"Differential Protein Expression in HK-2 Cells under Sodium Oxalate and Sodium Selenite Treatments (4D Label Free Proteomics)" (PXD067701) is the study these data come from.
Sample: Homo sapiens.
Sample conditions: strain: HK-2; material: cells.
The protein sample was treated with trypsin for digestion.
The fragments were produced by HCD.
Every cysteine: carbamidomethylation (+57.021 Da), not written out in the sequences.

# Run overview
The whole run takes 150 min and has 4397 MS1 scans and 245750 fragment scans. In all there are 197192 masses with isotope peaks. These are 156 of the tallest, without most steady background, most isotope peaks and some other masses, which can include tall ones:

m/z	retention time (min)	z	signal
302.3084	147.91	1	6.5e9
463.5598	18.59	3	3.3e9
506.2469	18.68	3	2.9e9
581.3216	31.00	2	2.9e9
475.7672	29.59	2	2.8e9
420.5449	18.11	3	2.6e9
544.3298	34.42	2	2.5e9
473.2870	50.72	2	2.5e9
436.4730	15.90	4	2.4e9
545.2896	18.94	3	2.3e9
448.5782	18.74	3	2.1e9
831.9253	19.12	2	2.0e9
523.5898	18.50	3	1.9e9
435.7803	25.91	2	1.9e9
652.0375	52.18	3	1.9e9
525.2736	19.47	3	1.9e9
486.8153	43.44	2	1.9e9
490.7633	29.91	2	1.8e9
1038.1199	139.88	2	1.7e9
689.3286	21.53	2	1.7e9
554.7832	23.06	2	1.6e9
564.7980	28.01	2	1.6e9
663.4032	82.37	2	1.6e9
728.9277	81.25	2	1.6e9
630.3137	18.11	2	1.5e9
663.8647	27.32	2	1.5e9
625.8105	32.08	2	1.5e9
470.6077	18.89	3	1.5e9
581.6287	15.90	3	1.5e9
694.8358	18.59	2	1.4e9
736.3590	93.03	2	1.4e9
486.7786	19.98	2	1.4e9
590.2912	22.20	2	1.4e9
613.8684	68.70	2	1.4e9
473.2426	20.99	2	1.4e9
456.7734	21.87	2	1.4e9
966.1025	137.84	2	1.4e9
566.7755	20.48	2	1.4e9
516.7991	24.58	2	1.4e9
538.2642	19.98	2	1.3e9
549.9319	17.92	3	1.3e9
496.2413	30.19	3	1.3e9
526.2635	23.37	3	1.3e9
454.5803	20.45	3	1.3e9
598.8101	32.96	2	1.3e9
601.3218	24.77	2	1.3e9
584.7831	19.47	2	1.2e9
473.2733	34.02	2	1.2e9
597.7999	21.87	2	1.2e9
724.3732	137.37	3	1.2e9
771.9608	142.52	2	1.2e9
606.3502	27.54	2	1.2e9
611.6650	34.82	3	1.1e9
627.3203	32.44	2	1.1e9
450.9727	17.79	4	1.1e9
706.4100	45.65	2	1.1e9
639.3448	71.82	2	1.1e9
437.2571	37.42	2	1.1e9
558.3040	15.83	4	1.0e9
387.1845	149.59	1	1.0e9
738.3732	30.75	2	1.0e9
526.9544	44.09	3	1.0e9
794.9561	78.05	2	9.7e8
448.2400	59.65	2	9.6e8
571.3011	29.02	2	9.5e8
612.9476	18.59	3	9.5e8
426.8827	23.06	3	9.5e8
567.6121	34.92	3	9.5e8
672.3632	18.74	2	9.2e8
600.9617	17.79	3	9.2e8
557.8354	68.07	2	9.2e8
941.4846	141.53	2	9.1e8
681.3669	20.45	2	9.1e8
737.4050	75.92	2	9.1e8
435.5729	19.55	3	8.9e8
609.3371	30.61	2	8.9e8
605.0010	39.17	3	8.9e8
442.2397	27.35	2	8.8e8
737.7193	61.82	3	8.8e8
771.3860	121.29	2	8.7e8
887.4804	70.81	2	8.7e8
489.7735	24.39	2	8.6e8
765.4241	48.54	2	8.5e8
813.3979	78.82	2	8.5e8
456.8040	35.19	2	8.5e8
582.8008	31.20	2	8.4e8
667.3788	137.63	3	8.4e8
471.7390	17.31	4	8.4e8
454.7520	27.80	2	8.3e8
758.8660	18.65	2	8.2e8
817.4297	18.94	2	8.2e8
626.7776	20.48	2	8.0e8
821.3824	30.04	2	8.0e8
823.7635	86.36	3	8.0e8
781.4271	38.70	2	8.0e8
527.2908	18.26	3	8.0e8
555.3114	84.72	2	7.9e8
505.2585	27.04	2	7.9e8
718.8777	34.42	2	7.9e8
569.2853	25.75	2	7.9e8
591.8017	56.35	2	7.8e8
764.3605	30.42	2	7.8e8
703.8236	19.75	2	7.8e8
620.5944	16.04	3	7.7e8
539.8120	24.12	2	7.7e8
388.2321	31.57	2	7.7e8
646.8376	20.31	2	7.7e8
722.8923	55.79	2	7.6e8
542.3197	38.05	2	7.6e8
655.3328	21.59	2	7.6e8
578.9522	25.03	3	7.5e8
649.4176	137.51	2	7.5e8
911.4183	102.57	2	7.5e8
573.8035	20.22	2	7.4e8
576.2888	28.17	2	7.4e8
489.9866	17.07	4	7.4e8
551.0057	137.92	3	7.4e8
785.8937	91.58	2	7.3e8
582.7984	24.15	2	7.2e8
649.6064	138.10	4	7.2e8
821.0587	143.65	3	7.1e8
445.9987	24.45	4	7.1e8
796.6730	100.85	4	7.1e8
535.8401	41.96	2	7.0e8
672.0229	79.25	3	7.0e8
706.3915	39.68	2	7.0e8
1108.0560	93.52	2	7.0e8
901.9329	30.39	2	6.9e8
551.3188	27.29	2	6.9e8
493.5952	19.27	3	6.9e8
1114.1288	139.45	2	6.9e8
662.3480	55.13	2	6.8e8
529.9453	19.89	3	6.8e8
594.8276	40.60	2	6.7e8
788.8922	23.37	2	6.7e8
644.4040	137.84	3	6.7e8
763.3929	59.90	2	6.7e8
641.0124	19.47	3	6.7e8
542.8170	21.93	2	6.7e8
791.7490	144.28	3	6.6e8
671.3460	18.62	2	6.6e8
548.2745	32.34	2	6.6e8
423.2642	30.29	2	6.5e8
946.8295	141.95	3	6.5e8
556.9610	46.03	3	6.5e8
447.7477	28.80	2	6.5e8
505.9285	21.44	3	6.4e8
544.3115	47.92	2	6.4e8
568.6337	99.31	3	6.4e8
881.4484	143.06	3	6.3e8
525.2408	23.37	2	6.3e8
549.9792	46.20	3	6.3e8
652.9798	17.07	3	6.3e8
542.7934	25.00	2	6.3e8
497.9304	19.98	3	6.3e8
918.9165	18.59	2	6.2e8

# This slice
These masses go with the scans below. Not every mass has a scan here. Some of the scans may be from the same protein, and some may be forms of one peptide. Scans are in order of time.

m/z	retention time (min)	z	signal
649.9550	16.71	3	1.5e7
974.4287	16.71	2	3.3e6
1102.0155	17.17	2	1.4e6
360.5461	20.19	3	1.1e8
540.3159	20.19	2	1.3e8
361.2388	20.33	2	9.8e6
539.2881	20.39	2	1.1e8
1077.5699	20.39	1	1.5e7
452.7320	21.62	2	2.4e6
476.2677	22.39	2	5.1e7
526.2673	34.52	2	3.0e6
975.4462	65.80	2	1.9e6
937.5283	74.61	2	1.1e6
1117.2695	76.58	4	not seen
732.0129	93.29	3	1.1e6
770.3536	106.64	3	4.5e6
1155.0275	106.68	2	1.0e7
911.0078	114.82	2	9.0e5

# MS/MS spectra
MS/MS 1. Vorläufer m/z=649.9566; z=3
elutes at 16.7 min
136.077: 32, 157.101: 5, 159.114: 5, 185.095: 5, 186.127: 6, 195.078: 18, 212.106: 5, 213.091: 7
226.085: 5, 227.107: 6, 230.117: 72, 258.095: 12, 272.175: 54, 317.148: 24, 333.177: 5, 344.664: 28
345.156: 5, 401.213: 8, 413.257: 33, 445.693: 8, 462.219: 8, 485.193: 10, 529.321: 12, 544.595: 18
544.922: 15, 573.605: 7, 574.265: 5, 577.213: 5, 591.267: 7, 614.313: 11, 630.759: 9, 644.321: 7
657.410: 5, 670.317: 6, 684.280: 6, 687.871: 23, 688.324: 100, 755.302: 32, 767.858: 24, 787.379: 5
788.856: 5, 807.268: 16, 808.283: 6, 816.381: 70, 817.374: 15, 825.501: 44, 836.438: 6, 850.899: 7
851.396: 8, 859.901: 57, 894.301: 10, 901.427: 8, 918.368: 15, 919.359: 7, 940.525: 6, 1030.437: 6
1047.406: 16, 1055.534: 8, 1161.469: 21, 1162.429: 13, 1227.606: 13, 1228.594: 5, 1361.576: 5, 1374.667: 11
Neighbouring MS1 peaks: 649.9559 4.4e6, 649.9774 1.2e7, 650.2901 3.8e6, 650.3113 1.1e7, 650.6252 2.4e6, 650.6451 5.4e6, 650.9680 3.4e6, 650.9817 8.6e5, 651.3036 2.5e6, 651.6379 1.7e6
Sequences that fit: {"SSEHENAYENVPEEEGK": "confident, 99%"}
From: PDZK1-interacting protein 1 (PDZK1IP1, Q13113)
Fragment assignments: Imm-Y 136.077, y2-H2O 186.127, y3 333.177, y6++ 344.664, y4 462.219, internal PEEE 485.193, y5 591.267, b11++ 630.759, y6-H2O 670.317, y6 688.324, b7 755.302, y7 787.379, y8 901.427, b8 918.368, b9 1047.406, y12-NH3 1361.576
Apparently also in the isolation window: TQSPCFGDDDPAKKEPR (3+, m/z 649.98): b2 230.117, y2 272.175, b3 317.148, y3 401.213, y5 657.410, y7 825.501, y8 940.525, y11 1227.606, y12 1374.667

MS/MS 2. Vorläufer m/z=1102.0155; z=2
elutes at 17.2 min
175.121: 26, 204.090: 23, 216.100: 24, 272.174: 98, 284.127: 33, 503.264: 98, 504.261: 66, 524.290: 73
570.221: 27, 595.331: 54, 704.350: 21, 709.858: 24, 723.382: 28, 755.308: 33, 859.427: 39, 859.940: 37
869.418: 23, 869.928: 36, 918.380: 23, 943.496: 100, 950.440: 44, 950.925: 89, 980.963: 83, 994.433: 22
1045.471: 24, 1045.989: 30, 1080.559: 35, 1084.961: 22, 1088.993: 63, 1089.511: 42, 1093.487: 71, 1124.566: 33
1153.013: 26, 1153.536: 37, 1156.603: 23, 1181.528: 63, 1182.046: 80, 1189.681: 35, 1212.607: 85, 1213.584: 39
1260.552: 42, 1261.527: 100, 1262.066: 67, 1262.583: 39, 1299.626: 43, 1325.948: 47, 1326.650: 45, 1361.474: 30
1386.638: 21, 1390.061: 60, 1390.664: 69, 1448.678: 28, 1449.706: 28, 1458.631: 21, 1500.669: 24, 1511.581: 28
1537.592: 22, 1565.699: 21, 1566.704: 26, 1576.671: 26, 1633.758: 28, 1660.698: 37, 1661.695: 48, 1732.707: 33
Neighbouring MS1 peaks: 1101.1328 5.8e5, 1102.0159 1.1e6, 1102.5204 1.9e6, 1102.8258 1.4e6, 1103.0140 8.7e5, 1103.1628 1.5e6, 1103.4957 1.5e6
Against scan 1, the neutral mass is about 255.17 Da heavier. Shared peaks include scan 1's b7 and b8. Moved by the same mass: scan 1's y6 to 943.496 (y8 here), y8 to 1156.603 (y10 here).
Sequences that fit: {"SSEHENAYENVPEEEGKVR": "fairly confident, 90%"}
From: PDZK1-interacting protein 1 (PDZK1IP1, Q13113)
Fragment assignments: y1 175.121, b5 570.221, b7 755.308, b8 918.380, y8 943.496, y16++ 950.440, parent-NH3++ 1093.487, y10 1156.603, y12 1448.678, y14 1633.758

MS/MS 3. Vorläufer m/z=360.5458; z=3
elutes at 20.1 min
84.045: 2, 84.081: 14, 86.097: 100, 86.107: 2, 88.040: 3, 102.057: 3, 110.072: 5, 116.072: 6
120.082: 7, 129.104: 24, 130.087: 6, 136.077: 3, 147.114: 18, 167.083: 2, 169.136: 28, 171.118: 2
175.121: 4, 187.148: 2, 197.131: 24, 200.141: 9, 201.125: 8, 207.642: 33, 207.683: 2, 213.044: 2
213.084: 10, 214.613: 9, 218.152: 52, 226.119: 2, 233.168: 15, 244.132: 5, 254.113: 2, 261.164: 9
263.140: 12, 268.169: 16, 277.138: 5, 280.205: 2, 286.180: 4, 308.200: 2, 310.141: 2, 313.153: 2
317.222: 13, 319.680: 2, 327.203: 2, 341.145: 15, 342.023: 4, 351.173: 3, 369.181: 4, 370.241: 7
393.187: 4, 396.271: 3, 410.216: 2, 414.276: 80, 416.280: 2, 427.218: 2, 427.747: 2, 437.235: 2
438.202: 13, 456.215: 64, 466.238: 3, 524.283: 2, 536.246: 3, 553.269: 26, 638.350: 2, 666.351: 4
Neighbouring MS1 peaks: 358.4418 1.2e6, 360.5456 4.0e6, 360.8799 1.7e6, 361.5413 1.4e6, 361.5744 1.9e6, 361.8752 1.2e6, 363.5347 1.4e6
Sequences that fit: {"DKDPPIPVAK": "confident, 99%"}
From: Protein disulfide-isomerase A4 (PDIA4, P13667)
Fragment assignments: Imm-K-NH3 84.081, Imm-L/I 86.097, a1 88.040, y1-H2O 129.104, y1-NH3 130.087, y1 147.114, internal PV-CO 169.136, internal PV 197.131, y2-H2O 200.141, y2-NH3 201.125, y4++ 207.642, y2 218.152, b2-H2O 226.119, b2 244.132, internal PVA 268.169, b5++ 277.138, internal PPI 308.200, internal DPP 310.141, y3 317.222, y4 414.276, b4-H2O 438.202, b4 456.215, b5-NH3 536.246, b5 553.269, b6 666.351

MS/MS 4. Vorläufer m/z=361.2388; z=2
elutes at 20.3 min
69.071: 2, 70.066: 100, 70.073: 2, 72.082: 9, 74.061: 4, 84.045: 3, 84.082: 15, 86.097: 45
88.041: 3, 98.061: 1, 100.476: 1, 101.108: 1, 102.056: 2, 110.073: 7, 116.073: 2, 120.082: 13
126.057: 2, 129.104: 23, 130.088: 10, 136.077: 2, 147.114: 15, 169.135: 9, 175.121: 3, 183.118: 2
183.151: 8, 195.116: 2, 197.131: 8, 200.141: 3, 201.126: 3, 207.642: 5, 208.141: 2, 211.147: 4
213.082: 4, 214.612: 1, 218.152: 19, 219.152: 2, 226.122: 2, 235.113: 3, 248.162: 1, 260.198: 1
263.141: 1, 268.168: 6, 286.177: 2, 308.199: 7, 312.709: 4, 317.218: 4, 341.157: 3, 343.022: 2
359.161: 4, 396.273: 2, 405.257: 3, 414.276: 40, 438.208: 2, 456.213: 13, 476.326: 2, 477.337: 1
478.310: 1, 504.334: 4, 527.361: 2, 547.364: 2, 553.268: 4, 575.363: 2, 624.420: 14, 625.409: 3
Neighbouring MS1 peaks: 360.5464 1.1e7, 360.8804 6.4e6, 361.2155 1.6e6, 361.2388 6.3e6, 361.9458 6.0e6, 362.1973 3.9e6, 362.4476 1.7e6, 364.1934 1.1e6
Relative to scan 3, this peptide measures about 358.15 Da lighter. The peaks in common include scan 3's y1, y2, y3, y4 and y4++. Moved by the same mass: that scan's b5 to 195.116 (b2 here), b6 to 308.199 (b3 here).
Sequences that fit: {"PPIPVAK": "confident, 98%"}
From: Protein disulfide-isomerase A4 (PDIA4, P13667) (or a close relative)
Fragment assignments: Imm-P 70.066, Imm-V 72.082, Imm-K-NH3 84.082, Imm-L/I 86.097, Imm-K 101.108, y1-H2O 129.104, y1-NH3 130.088, y1 147.114, internal PV-CO 169.135, internal PI-CO 183.151, b2 195.116, internal PV 197.131, y2-H2O 200.141, y2-NH3 201.126, y4++ 207.642, y4++ isotope 208.141, internal PI 211.147, y2 218.152, internal PVA 268.168, b3 308.199, y6++ 312.709, y3 317.218, b4 405.257, y4 414.276, internal PIPVA 478.310, y5 527.361, a6 547.364, b6 575.363, y6 624.420

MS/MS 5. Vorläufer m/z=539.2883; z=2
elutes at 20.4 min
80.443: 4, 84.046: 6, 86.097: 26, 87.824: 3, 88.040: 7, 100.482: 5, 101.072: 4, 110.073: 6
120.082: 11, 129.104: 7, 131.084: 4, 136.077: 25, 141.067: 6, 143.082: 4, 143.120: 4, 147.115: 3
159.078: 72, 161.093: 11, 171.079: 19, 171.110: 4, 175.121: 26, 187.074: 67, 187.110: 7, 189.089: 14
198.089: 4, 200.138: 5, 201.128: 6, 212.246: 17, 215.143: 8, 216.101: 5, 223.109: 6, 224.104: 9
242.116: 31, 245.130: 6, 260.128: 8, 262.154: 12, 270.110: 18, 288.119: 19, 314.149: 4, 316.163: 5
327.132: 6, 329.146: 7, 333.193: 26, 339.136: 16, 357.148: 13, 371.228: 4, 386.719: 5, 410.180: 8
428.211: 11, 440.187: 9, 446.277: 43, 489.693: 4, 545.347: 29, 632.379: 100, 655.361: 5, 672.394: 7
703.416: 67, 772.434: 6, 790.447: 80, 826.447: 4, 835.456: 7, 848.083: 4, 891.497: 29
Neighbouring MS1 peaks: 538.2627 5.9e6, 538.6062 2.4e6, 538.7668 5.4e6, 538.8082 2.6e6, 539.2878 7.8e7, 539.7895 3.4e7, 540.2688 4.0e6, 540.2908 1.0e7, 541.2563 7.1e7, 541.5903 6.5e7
Sequences that fit: {"DATSASVLASR": "confident, 99%"}
From: Protein disulfide-isomerase A4 (PDIA4, P13667)
Fragment assignments: Imm-L/I 86.097, a1 88.040, a2 159.078, internal TS-CO 161.093, internal TS-H2O 171.079, y1 175.121, b2 187.074, internal SV 187.110, internal TS 189.089, y2-NH3 245.130, a3 260.128, y2 262.154, b3-H2O 270.110, b3 288.119, y3-NH3 316.163, y3 333.193, b4-H2O 357.148, y8-H2O++ 386.719, y4 446.277, y5 545.347, y6 632.379, y7 703.416, y8-H2O 772.434, y8 790.447, y9 891.497

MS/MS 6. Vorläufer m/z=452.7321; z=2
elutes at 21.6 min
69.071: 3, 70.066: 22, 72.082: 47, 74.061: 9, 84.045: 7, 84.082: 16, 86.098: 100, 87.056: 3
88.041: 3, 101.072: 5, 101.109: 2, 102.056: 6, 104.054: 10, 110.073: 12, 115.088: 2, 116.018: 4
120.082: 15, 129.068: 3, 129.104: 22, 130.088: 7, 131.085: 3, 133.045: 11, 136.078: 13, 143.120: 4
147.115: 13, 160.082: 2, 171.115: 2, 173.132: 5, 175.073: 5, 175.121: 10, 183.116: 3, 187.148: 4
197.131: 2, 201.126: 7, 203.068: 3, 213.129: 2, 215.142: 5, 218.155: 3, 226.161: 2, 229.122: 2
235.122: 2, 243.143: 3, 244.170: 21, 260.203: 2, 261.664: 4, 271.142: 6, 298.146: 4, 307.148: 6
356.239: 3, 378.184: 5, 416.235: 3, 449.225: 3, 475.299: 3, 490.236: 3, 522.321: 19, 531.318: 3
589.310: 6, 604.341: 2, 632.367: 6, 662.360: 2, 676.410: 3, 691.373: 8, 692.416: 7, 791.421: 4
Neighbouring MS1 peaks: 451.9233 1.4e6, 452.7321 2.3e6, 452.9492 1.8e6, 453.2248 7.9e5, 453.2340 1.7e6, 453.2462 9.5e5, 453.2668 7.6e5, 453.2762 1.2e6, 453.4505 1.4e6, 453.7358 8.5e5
Sequences that fit: {"DSIVMDPK": "leaning, 70%"}
From: Protein disulfide-isomerase A4 (PDIA4, P13667), if the peptide is right
Fragment assignments: Imm-P 70.066, Imm-V 72.082, Imm-K-NH3 84.082, Imm-L/I 86.098, a1 88.041, Imm-K 101.109, Imm-M 104.054, y1-H2O 129.104, y1-NH3 130.088, y1 147.115, internal SI-CO 173.132, a2 175.073, internal SI-H2O 183.116, internal SI 201.126, b2 203.068, y2 244.170, b3-H2O 298.146, y4 490.236, y5 589.310

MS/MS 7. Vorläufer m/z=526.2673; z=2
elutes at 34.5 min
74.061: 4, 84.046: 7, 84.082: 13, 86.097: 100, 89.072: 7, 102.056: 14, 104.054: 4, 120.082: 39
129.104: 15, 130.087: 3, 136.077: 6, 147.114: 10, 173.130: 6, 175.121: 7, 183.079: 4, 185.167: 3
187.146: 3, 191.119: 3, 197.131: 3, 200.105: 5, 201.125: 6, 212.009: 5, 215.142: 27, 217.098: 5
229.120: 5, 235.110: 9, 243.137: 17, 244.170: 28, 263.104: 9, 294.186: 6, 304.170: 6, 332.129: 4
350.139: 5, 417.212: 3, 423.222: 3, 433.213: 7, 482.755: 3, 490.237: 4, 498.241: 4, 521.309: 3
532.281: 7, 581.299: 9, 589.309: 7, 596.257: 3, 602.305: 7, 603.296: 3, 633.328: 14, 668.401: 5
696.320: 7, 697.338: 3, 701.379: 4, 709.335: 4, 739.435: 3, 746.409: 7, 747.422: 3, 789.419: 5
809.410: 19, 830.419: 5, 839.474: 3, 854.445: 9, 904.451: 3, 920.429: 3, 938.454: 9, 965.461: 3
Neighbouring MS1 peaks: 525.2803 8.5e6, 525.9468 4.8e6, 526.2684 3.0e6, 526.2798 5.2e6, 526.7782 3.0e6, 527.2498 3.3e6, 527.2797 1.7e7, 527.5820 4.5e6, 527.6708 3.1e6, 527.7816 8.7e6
Sequences that fit: {"FDSIVMDPK": "confident, 99%"}
From: Protein disulfide-isomerase A4 (PDIA4, P13667)
Fragment assignments: Imm-K-NH3 84.082, Imm-L/I 86.097, Imm-M 104.054, Imm-F 120.082, y1-H2O 129.104, y1-NH3 130.087, y1 147.114, internal SI-CO 173.130, internal SI 201.125, a2 235.110, y2 244.170, b2 263.104, b3-H2O 332.129, b3 350.139, y4 490.237, y5 589.309, y7 789.419, y8 904.451

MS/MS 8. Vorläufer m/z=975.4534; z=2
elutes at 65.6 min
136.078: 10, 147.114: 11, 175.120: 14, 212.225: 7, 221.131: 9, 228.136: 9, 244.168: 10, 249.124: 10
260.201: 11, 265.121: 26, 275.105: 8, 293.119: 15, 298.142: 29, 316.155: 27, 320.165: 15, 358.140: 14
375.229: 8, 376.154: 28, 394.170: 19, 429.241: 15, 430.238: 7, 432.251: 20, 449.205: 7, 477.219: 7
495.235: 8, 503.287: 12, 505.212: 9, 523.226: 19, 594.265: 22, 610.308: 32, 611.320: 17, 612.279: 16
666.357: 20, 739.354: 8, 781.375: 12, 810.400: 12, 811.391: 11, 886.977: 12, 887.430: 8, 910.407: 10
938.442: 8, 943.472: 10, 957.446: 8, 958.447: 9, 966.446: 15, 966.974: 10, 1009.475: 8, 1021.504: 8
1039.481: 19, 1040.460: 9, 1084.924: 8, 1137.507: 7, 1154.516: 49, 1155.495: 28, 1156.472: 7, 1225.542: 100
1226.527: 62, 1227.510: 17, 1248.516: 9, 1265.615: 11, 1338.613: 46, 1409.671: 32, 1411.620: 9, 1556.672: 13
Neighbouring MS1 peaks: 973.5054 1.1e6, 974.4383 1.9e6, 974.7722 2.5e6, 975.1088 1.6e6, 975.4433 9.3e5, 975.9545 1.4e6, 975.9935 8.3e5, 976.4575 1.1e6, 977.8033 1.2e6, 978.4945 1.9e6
Sequences that fit: {"EYTFAIADEEDYAGEVK": "confident, 99%"}
From: Protein disulfide-isomerase A4 (PDIA4, P13667)
Fragment assignments: Imm-Y 136.078, y1 147.114, a2 265.121, b2-H2O 275.105, b2 293.119, internal TFA 320.165, y3 375.229, b3-H2O 376.154, b3 394.170, y4 432.251, y5 503.287, b4-H2O 523.226, b5-H2O 594.265, b5 612.279, y6 666.357, y7 781.375, y8 910.407, parent-H2O++ 966.446, y9 1039.481, b9 1040.460, y10 1154.516, y11 1225.542, y12 1338.613, y13 1409.671

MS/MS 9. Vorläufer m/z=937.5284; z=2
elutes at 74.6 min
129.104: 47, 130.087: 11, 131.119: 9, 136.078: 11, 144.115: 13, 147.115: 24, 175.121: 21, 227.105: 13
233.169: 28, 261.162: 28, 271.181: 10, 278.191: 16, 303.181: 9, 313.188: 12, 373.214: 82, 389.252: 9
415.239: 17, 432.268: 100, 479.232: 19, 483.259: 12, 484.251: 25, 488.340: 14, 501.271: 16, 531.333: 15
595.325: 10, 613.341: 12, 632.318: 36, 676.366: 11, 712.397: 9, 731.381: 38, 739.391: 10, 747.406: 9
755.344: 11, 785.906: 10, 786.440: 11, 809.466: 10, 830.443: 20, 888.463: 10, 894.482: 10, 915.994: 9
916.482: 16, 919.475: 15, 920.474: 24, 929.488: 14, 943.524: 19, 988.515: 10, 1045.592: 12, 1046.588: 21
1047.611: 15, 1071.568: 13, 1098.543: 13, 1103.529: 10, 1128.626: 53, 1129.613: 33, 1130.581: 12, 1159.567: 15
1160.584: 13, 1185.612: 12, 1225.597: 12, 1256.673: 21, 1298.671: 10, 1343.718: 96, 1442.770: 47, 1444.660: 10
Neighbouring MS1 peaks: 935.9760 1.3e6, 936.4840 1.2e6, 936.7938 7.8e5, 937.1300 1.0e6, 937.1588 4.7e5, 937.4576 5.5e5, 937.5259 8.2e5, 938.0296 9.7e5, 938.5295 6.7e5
Sequences that fit: {"FLK(+43.01)VSQGQLVVMQPEK": "fairly confident, 90%"}
From: Protein disulfide-isomerase A4 (PDIA4, P13667)
Fragment assignments: y1-H2O 129.104, y1-NH3 130.087, y1 147.115, internal PE 227.105, a2 233.169, b2 261.162, internal K(+43.01)V 271.181, y3 373.214, b3-NH3 415.239, b3 432.268, y4-H2O 483.259, y4-NH3 484.251, y4 501.271, b4 531.333, b11-NH3++ 613.341, y5 632.318, y6 731.381, y7 830.443, y8 943.524, y9 1071.568, y10 1128.626, y11 1256.673, y12 1343.718, y13 1442.770

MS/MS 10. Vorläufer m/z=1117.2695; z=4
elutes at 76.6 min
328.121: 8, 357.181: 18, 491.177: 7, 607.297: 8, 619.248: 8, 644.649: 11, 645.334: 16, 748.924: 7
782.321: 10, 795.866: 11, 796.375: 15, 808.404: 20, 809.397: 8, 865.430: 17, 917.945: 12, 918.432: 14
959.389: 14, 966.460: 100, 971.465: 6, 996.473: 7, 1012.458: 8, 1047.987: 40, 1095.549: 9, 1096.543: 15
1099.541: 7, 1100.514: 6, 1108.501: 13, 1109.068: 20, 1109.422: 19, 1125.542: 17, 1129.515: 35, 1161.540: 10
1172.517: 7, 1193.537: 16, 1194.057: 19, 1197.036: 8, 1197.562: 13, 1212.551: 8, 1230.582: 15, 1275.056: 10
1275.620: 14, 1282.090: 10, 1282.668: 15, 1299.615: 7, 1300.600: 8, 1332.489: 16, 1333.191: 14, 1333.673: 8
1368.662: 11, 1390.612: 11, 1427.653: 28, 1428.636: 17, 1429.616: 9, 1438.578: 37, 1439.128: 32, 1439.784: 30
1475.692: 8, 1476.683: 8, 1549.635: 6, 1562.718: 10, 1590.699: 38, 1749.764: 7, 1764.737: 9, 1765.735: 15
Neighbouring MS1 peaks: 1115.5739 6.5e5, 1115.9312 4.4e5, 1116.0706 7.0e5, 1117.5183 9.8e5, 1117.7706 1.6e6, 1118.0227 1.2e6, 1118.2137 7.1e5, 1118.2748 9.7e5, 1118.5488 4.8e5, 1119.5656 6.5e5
Sequences that fit: {"RVPEYYGPYSSQYPDDYQYYPPGVRPESICSMPAYDR": "fairly confident, 90%"}
From: Pleckstrin homology domain-containing family A member 6 (PLEKHA6, Q9Y2H5)
Fragment assignments: internal YPDD 491.177, y17+++ 644.649, b5 645.334, b13++ 795.866, b13++ isotope 796.375, b6 808.404, b7 865.430, y16++ 917.945, y17++ 966.460, y18++ 1047.987, b9-NH3 1108.501, b9 1125.542, y19++ 1129.515, y20++ 1193.537, b10 1212.551, b11 1299.615, b12 1427.653, y24-H2O++ 1429.616, b13 1590.699

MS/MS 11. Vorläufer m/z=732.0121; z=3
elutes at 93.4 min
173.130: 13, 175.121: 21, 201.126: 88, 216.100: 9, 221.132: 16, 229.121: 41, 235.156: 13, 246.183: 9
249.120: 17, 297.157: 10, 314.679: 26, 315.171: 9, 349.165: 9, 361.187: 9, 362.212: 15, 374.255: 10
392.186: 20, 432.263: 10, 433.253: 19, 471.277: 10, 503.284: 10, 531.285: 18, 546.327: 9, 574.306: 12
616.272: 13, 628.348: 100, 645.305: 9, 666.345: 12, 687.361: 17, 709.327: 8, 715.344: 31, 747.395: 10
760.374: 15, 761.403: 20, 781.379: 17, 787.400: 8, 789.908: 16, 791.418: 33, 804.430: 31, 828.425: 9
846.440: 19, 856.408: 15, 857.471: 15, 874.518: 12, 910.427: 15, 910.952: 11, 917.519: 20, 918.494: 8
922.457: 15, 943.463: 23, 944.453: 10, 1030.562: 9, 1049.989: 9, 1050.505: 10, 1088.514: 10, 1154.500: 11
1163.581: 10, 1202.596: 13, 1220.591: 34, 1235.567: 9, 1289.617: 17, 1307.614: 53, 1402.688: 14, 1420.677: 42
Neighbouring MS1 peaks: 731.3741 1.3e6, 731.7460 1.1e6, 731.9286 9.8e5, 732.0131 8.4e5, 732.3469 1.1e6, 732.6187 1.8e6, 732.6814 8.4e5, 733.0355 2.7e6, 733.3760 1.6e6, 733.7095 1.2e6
Against scan 8, the neutral mass is about 244.12 Da heavier. Recurring here: that scan's y5, y6, y7, y8 and y10. Shifted by that mass: scan 8's b5 to 856.408 (b7 here).
Sequences that fit: {"FPEYTFAIADEEDYAGEVK": "fairly confident, 90%"}
From: Protein disulfide-isomerase A4 (PDIA4, P13667)
Fragment assignments: y2 246.183, y5 503.284, y6 666.345, y7 781.379, b7 856.408, y8 910.427, y10 1154.500

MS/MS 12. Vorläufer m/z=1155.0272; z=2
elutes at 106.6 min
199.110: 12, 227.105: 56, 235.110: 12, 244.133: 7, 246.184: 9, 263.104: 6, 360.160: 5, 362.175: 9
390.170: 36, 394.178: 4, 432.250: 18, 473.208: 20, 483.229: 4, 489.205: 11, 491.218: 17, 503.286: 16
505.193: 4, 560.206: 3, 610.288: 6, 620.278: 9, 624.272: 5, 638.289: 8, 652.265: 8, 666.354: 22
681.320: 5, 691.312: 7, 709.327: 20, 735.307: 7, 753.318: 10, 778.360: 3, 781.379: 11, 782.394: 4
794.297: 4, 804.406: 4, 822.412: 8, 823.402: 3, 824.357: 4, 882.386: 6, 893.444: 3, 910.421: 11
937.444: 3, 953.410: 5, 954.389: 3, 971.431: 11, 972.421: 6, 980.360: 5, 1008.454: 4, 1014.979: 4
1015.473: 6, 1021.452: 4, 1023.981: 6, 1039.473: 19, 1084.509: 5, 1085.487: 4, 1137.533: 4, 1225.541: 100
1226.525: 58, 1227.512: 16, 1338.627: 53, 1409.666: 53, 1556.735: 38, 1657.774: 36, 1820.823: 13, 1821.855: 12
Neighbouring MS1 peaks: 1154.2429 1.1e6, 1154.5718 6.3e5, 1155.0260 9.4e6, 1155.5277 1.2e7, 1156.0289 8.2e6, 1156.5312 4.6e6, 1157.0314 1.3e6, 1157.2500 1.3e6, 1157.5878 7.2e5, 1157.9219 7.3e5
Relative to scan 11, the neutral mass is about 115.03 Da heavier. The peaks in common include that scan's y2, y5, y6, y7 and y8. Shifted by that mass: scan 11's b7 to 971.431 (b8 here).
Sequences that fit: {"DFPEYTFAIADEEDYAGEVK": "confident, 99%"}
From: Protein disulfide-isomerase A4 (PDIA4, P13667)
Fragment assignments: internal PE-CO 199.110, internal PE 227.105, a2 235.110, y2 246.184, b2 263.104, b3 360.160, internal PEY 390.170, y4 432.250, internal YTFA 483.229, b4 489.205, internal PEYT 491.218, y5 503.286, a5 624.272, internal PEYTF 638.289, b5 652.265, y6 666.354, internal PEYTFA 709.327, b6-H2O 735.307, b6 753.318, y7 781.379, b7-H2O 882.386, y8 910.421, b8-H2O 953.410, b8 971.431, y18-H2O++ 1014.979, y18-NH3++ 1015.473, y9-H2O 1021.452, y18++ 1023.981, y9 1039.473, b9 1084.509, b10-H2O 1137.533, y11 1225.541, y12 1338.627, y13 1409.666, y14 1556.735, y15 1657.774, y16 1820.823

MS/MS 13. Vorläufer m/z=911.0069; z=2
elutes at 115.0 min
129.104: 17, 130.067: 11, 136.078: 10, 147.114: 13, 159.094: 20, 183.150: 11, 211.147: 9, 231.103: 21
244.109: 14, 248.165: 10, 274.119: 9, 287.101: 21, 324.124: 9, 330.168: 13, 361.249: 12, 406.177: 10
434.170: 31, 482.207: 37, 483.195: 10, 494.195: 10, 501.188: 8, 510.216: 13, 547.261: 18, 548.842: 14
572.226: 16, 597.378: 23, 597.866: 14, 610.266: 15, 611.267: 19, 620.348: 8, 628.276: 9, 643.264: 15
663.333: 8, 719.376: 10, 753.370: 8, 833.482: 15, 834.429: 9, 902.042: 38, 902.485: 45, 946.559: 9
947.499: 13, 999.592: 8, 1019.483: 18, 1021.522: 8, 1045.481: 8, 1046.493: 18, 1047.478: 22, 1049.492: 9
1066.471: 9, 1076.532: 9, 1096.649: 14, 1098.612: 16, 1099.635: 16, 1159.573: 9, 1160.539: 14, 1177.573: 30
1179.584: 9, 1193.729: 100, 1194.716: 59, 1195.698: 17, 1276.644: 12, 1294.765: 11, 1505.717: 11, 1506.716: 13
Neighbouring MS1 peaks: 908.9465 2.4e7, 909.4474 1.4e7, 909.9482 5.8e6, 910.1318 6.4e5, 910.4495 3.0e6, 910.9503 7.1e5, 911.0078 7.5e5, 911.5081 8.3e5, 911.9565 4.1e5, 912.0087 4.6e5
Sequences that fit: {"QPDWTPPPEVTLVLTK": "fairly confident, 90%"}
From: Protein disulfide-isomerase A4 (PDIA4, P13667)
Fragment assignments: y1-H2O 129.104, y1 147.114, Imm-W 159.094, y2 248.165, b3-NH3 324.124, internal EVT 330.168, y3 361.249, y10++ 548.842, y11++ 597.378, b5-H2O 610.266, b5 628.276, parent-NH3++ 902.485, y9 999.592, y10 1096.649, y11 1193.729, y12 1294.765

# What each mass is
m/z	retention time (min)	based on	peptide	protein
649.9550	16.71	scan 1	SSEHENAYENVPEEEGK	PDZK1IP1
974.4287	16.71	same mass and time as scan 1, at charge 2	SSEHENAYENVPEEEGK	PDZK1IP1
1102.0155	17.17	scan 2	SSEHENAYENVPEEEGKVR	PDZK1IP1
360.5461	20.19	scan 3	DKDPPIPVAK	PDIA4
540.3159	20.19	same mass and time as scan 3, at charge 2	DKDPPIPVAK	PDIA4
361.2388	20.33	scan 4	PPIPVAK	PDIA4 (or a close relative)
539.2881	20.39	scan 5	DATSASVLASR	PDIA4
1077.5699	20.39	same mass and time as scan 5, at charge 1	DATSASVLASR	PDIA4
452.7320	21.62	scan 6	DSIVMDPK (uncertain)	PDIA4, if the peptide is right
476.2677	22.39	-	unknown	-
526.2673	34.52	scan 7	FDSIVMDPK	PDIA4
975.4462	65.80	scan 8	EYTFAIADEEDYAGEVK	PDIA4
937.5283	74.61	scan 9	FLK(+43.01)VSQGQLVVMQPEK	PDIA4
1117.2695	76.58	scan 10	RVPEYYGPYSSQYPDDYQYYPPGVRPESICSMPAYDR	PLEKHA6
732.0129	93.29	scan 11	FPEYTFAIADEEDYAGEVK	PDIA4
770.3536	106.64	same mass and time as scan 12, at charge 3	DFPEYTFAIADEEDYAGEVK	PDIA4
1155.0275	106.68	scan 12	DFPEYTFAIADEEDYAGEVK	PDIA4
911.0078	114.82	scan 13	QPDWTPPPEVTLVLTK	PDIA4

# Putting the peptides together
- Scans 1 and 2: 2 peptides of PDZK1-interacting protein 1 (PDZK1IP1, Q13113). These scans cover residues 92-110 of its 114 residues.
- Scans 3, 4, 5, 7, 8, 9, 11, 12 and 13: 9 peptides of Protein disulfide-isomerase A4 (PDIA4, P13667). These scans cover residues 110-119, 121-131, 169-184, 347-362, 444-463 and 535-543 of its 645 residues. 1 of the peptides could also come from a close relative. Scan 6 may belong here too.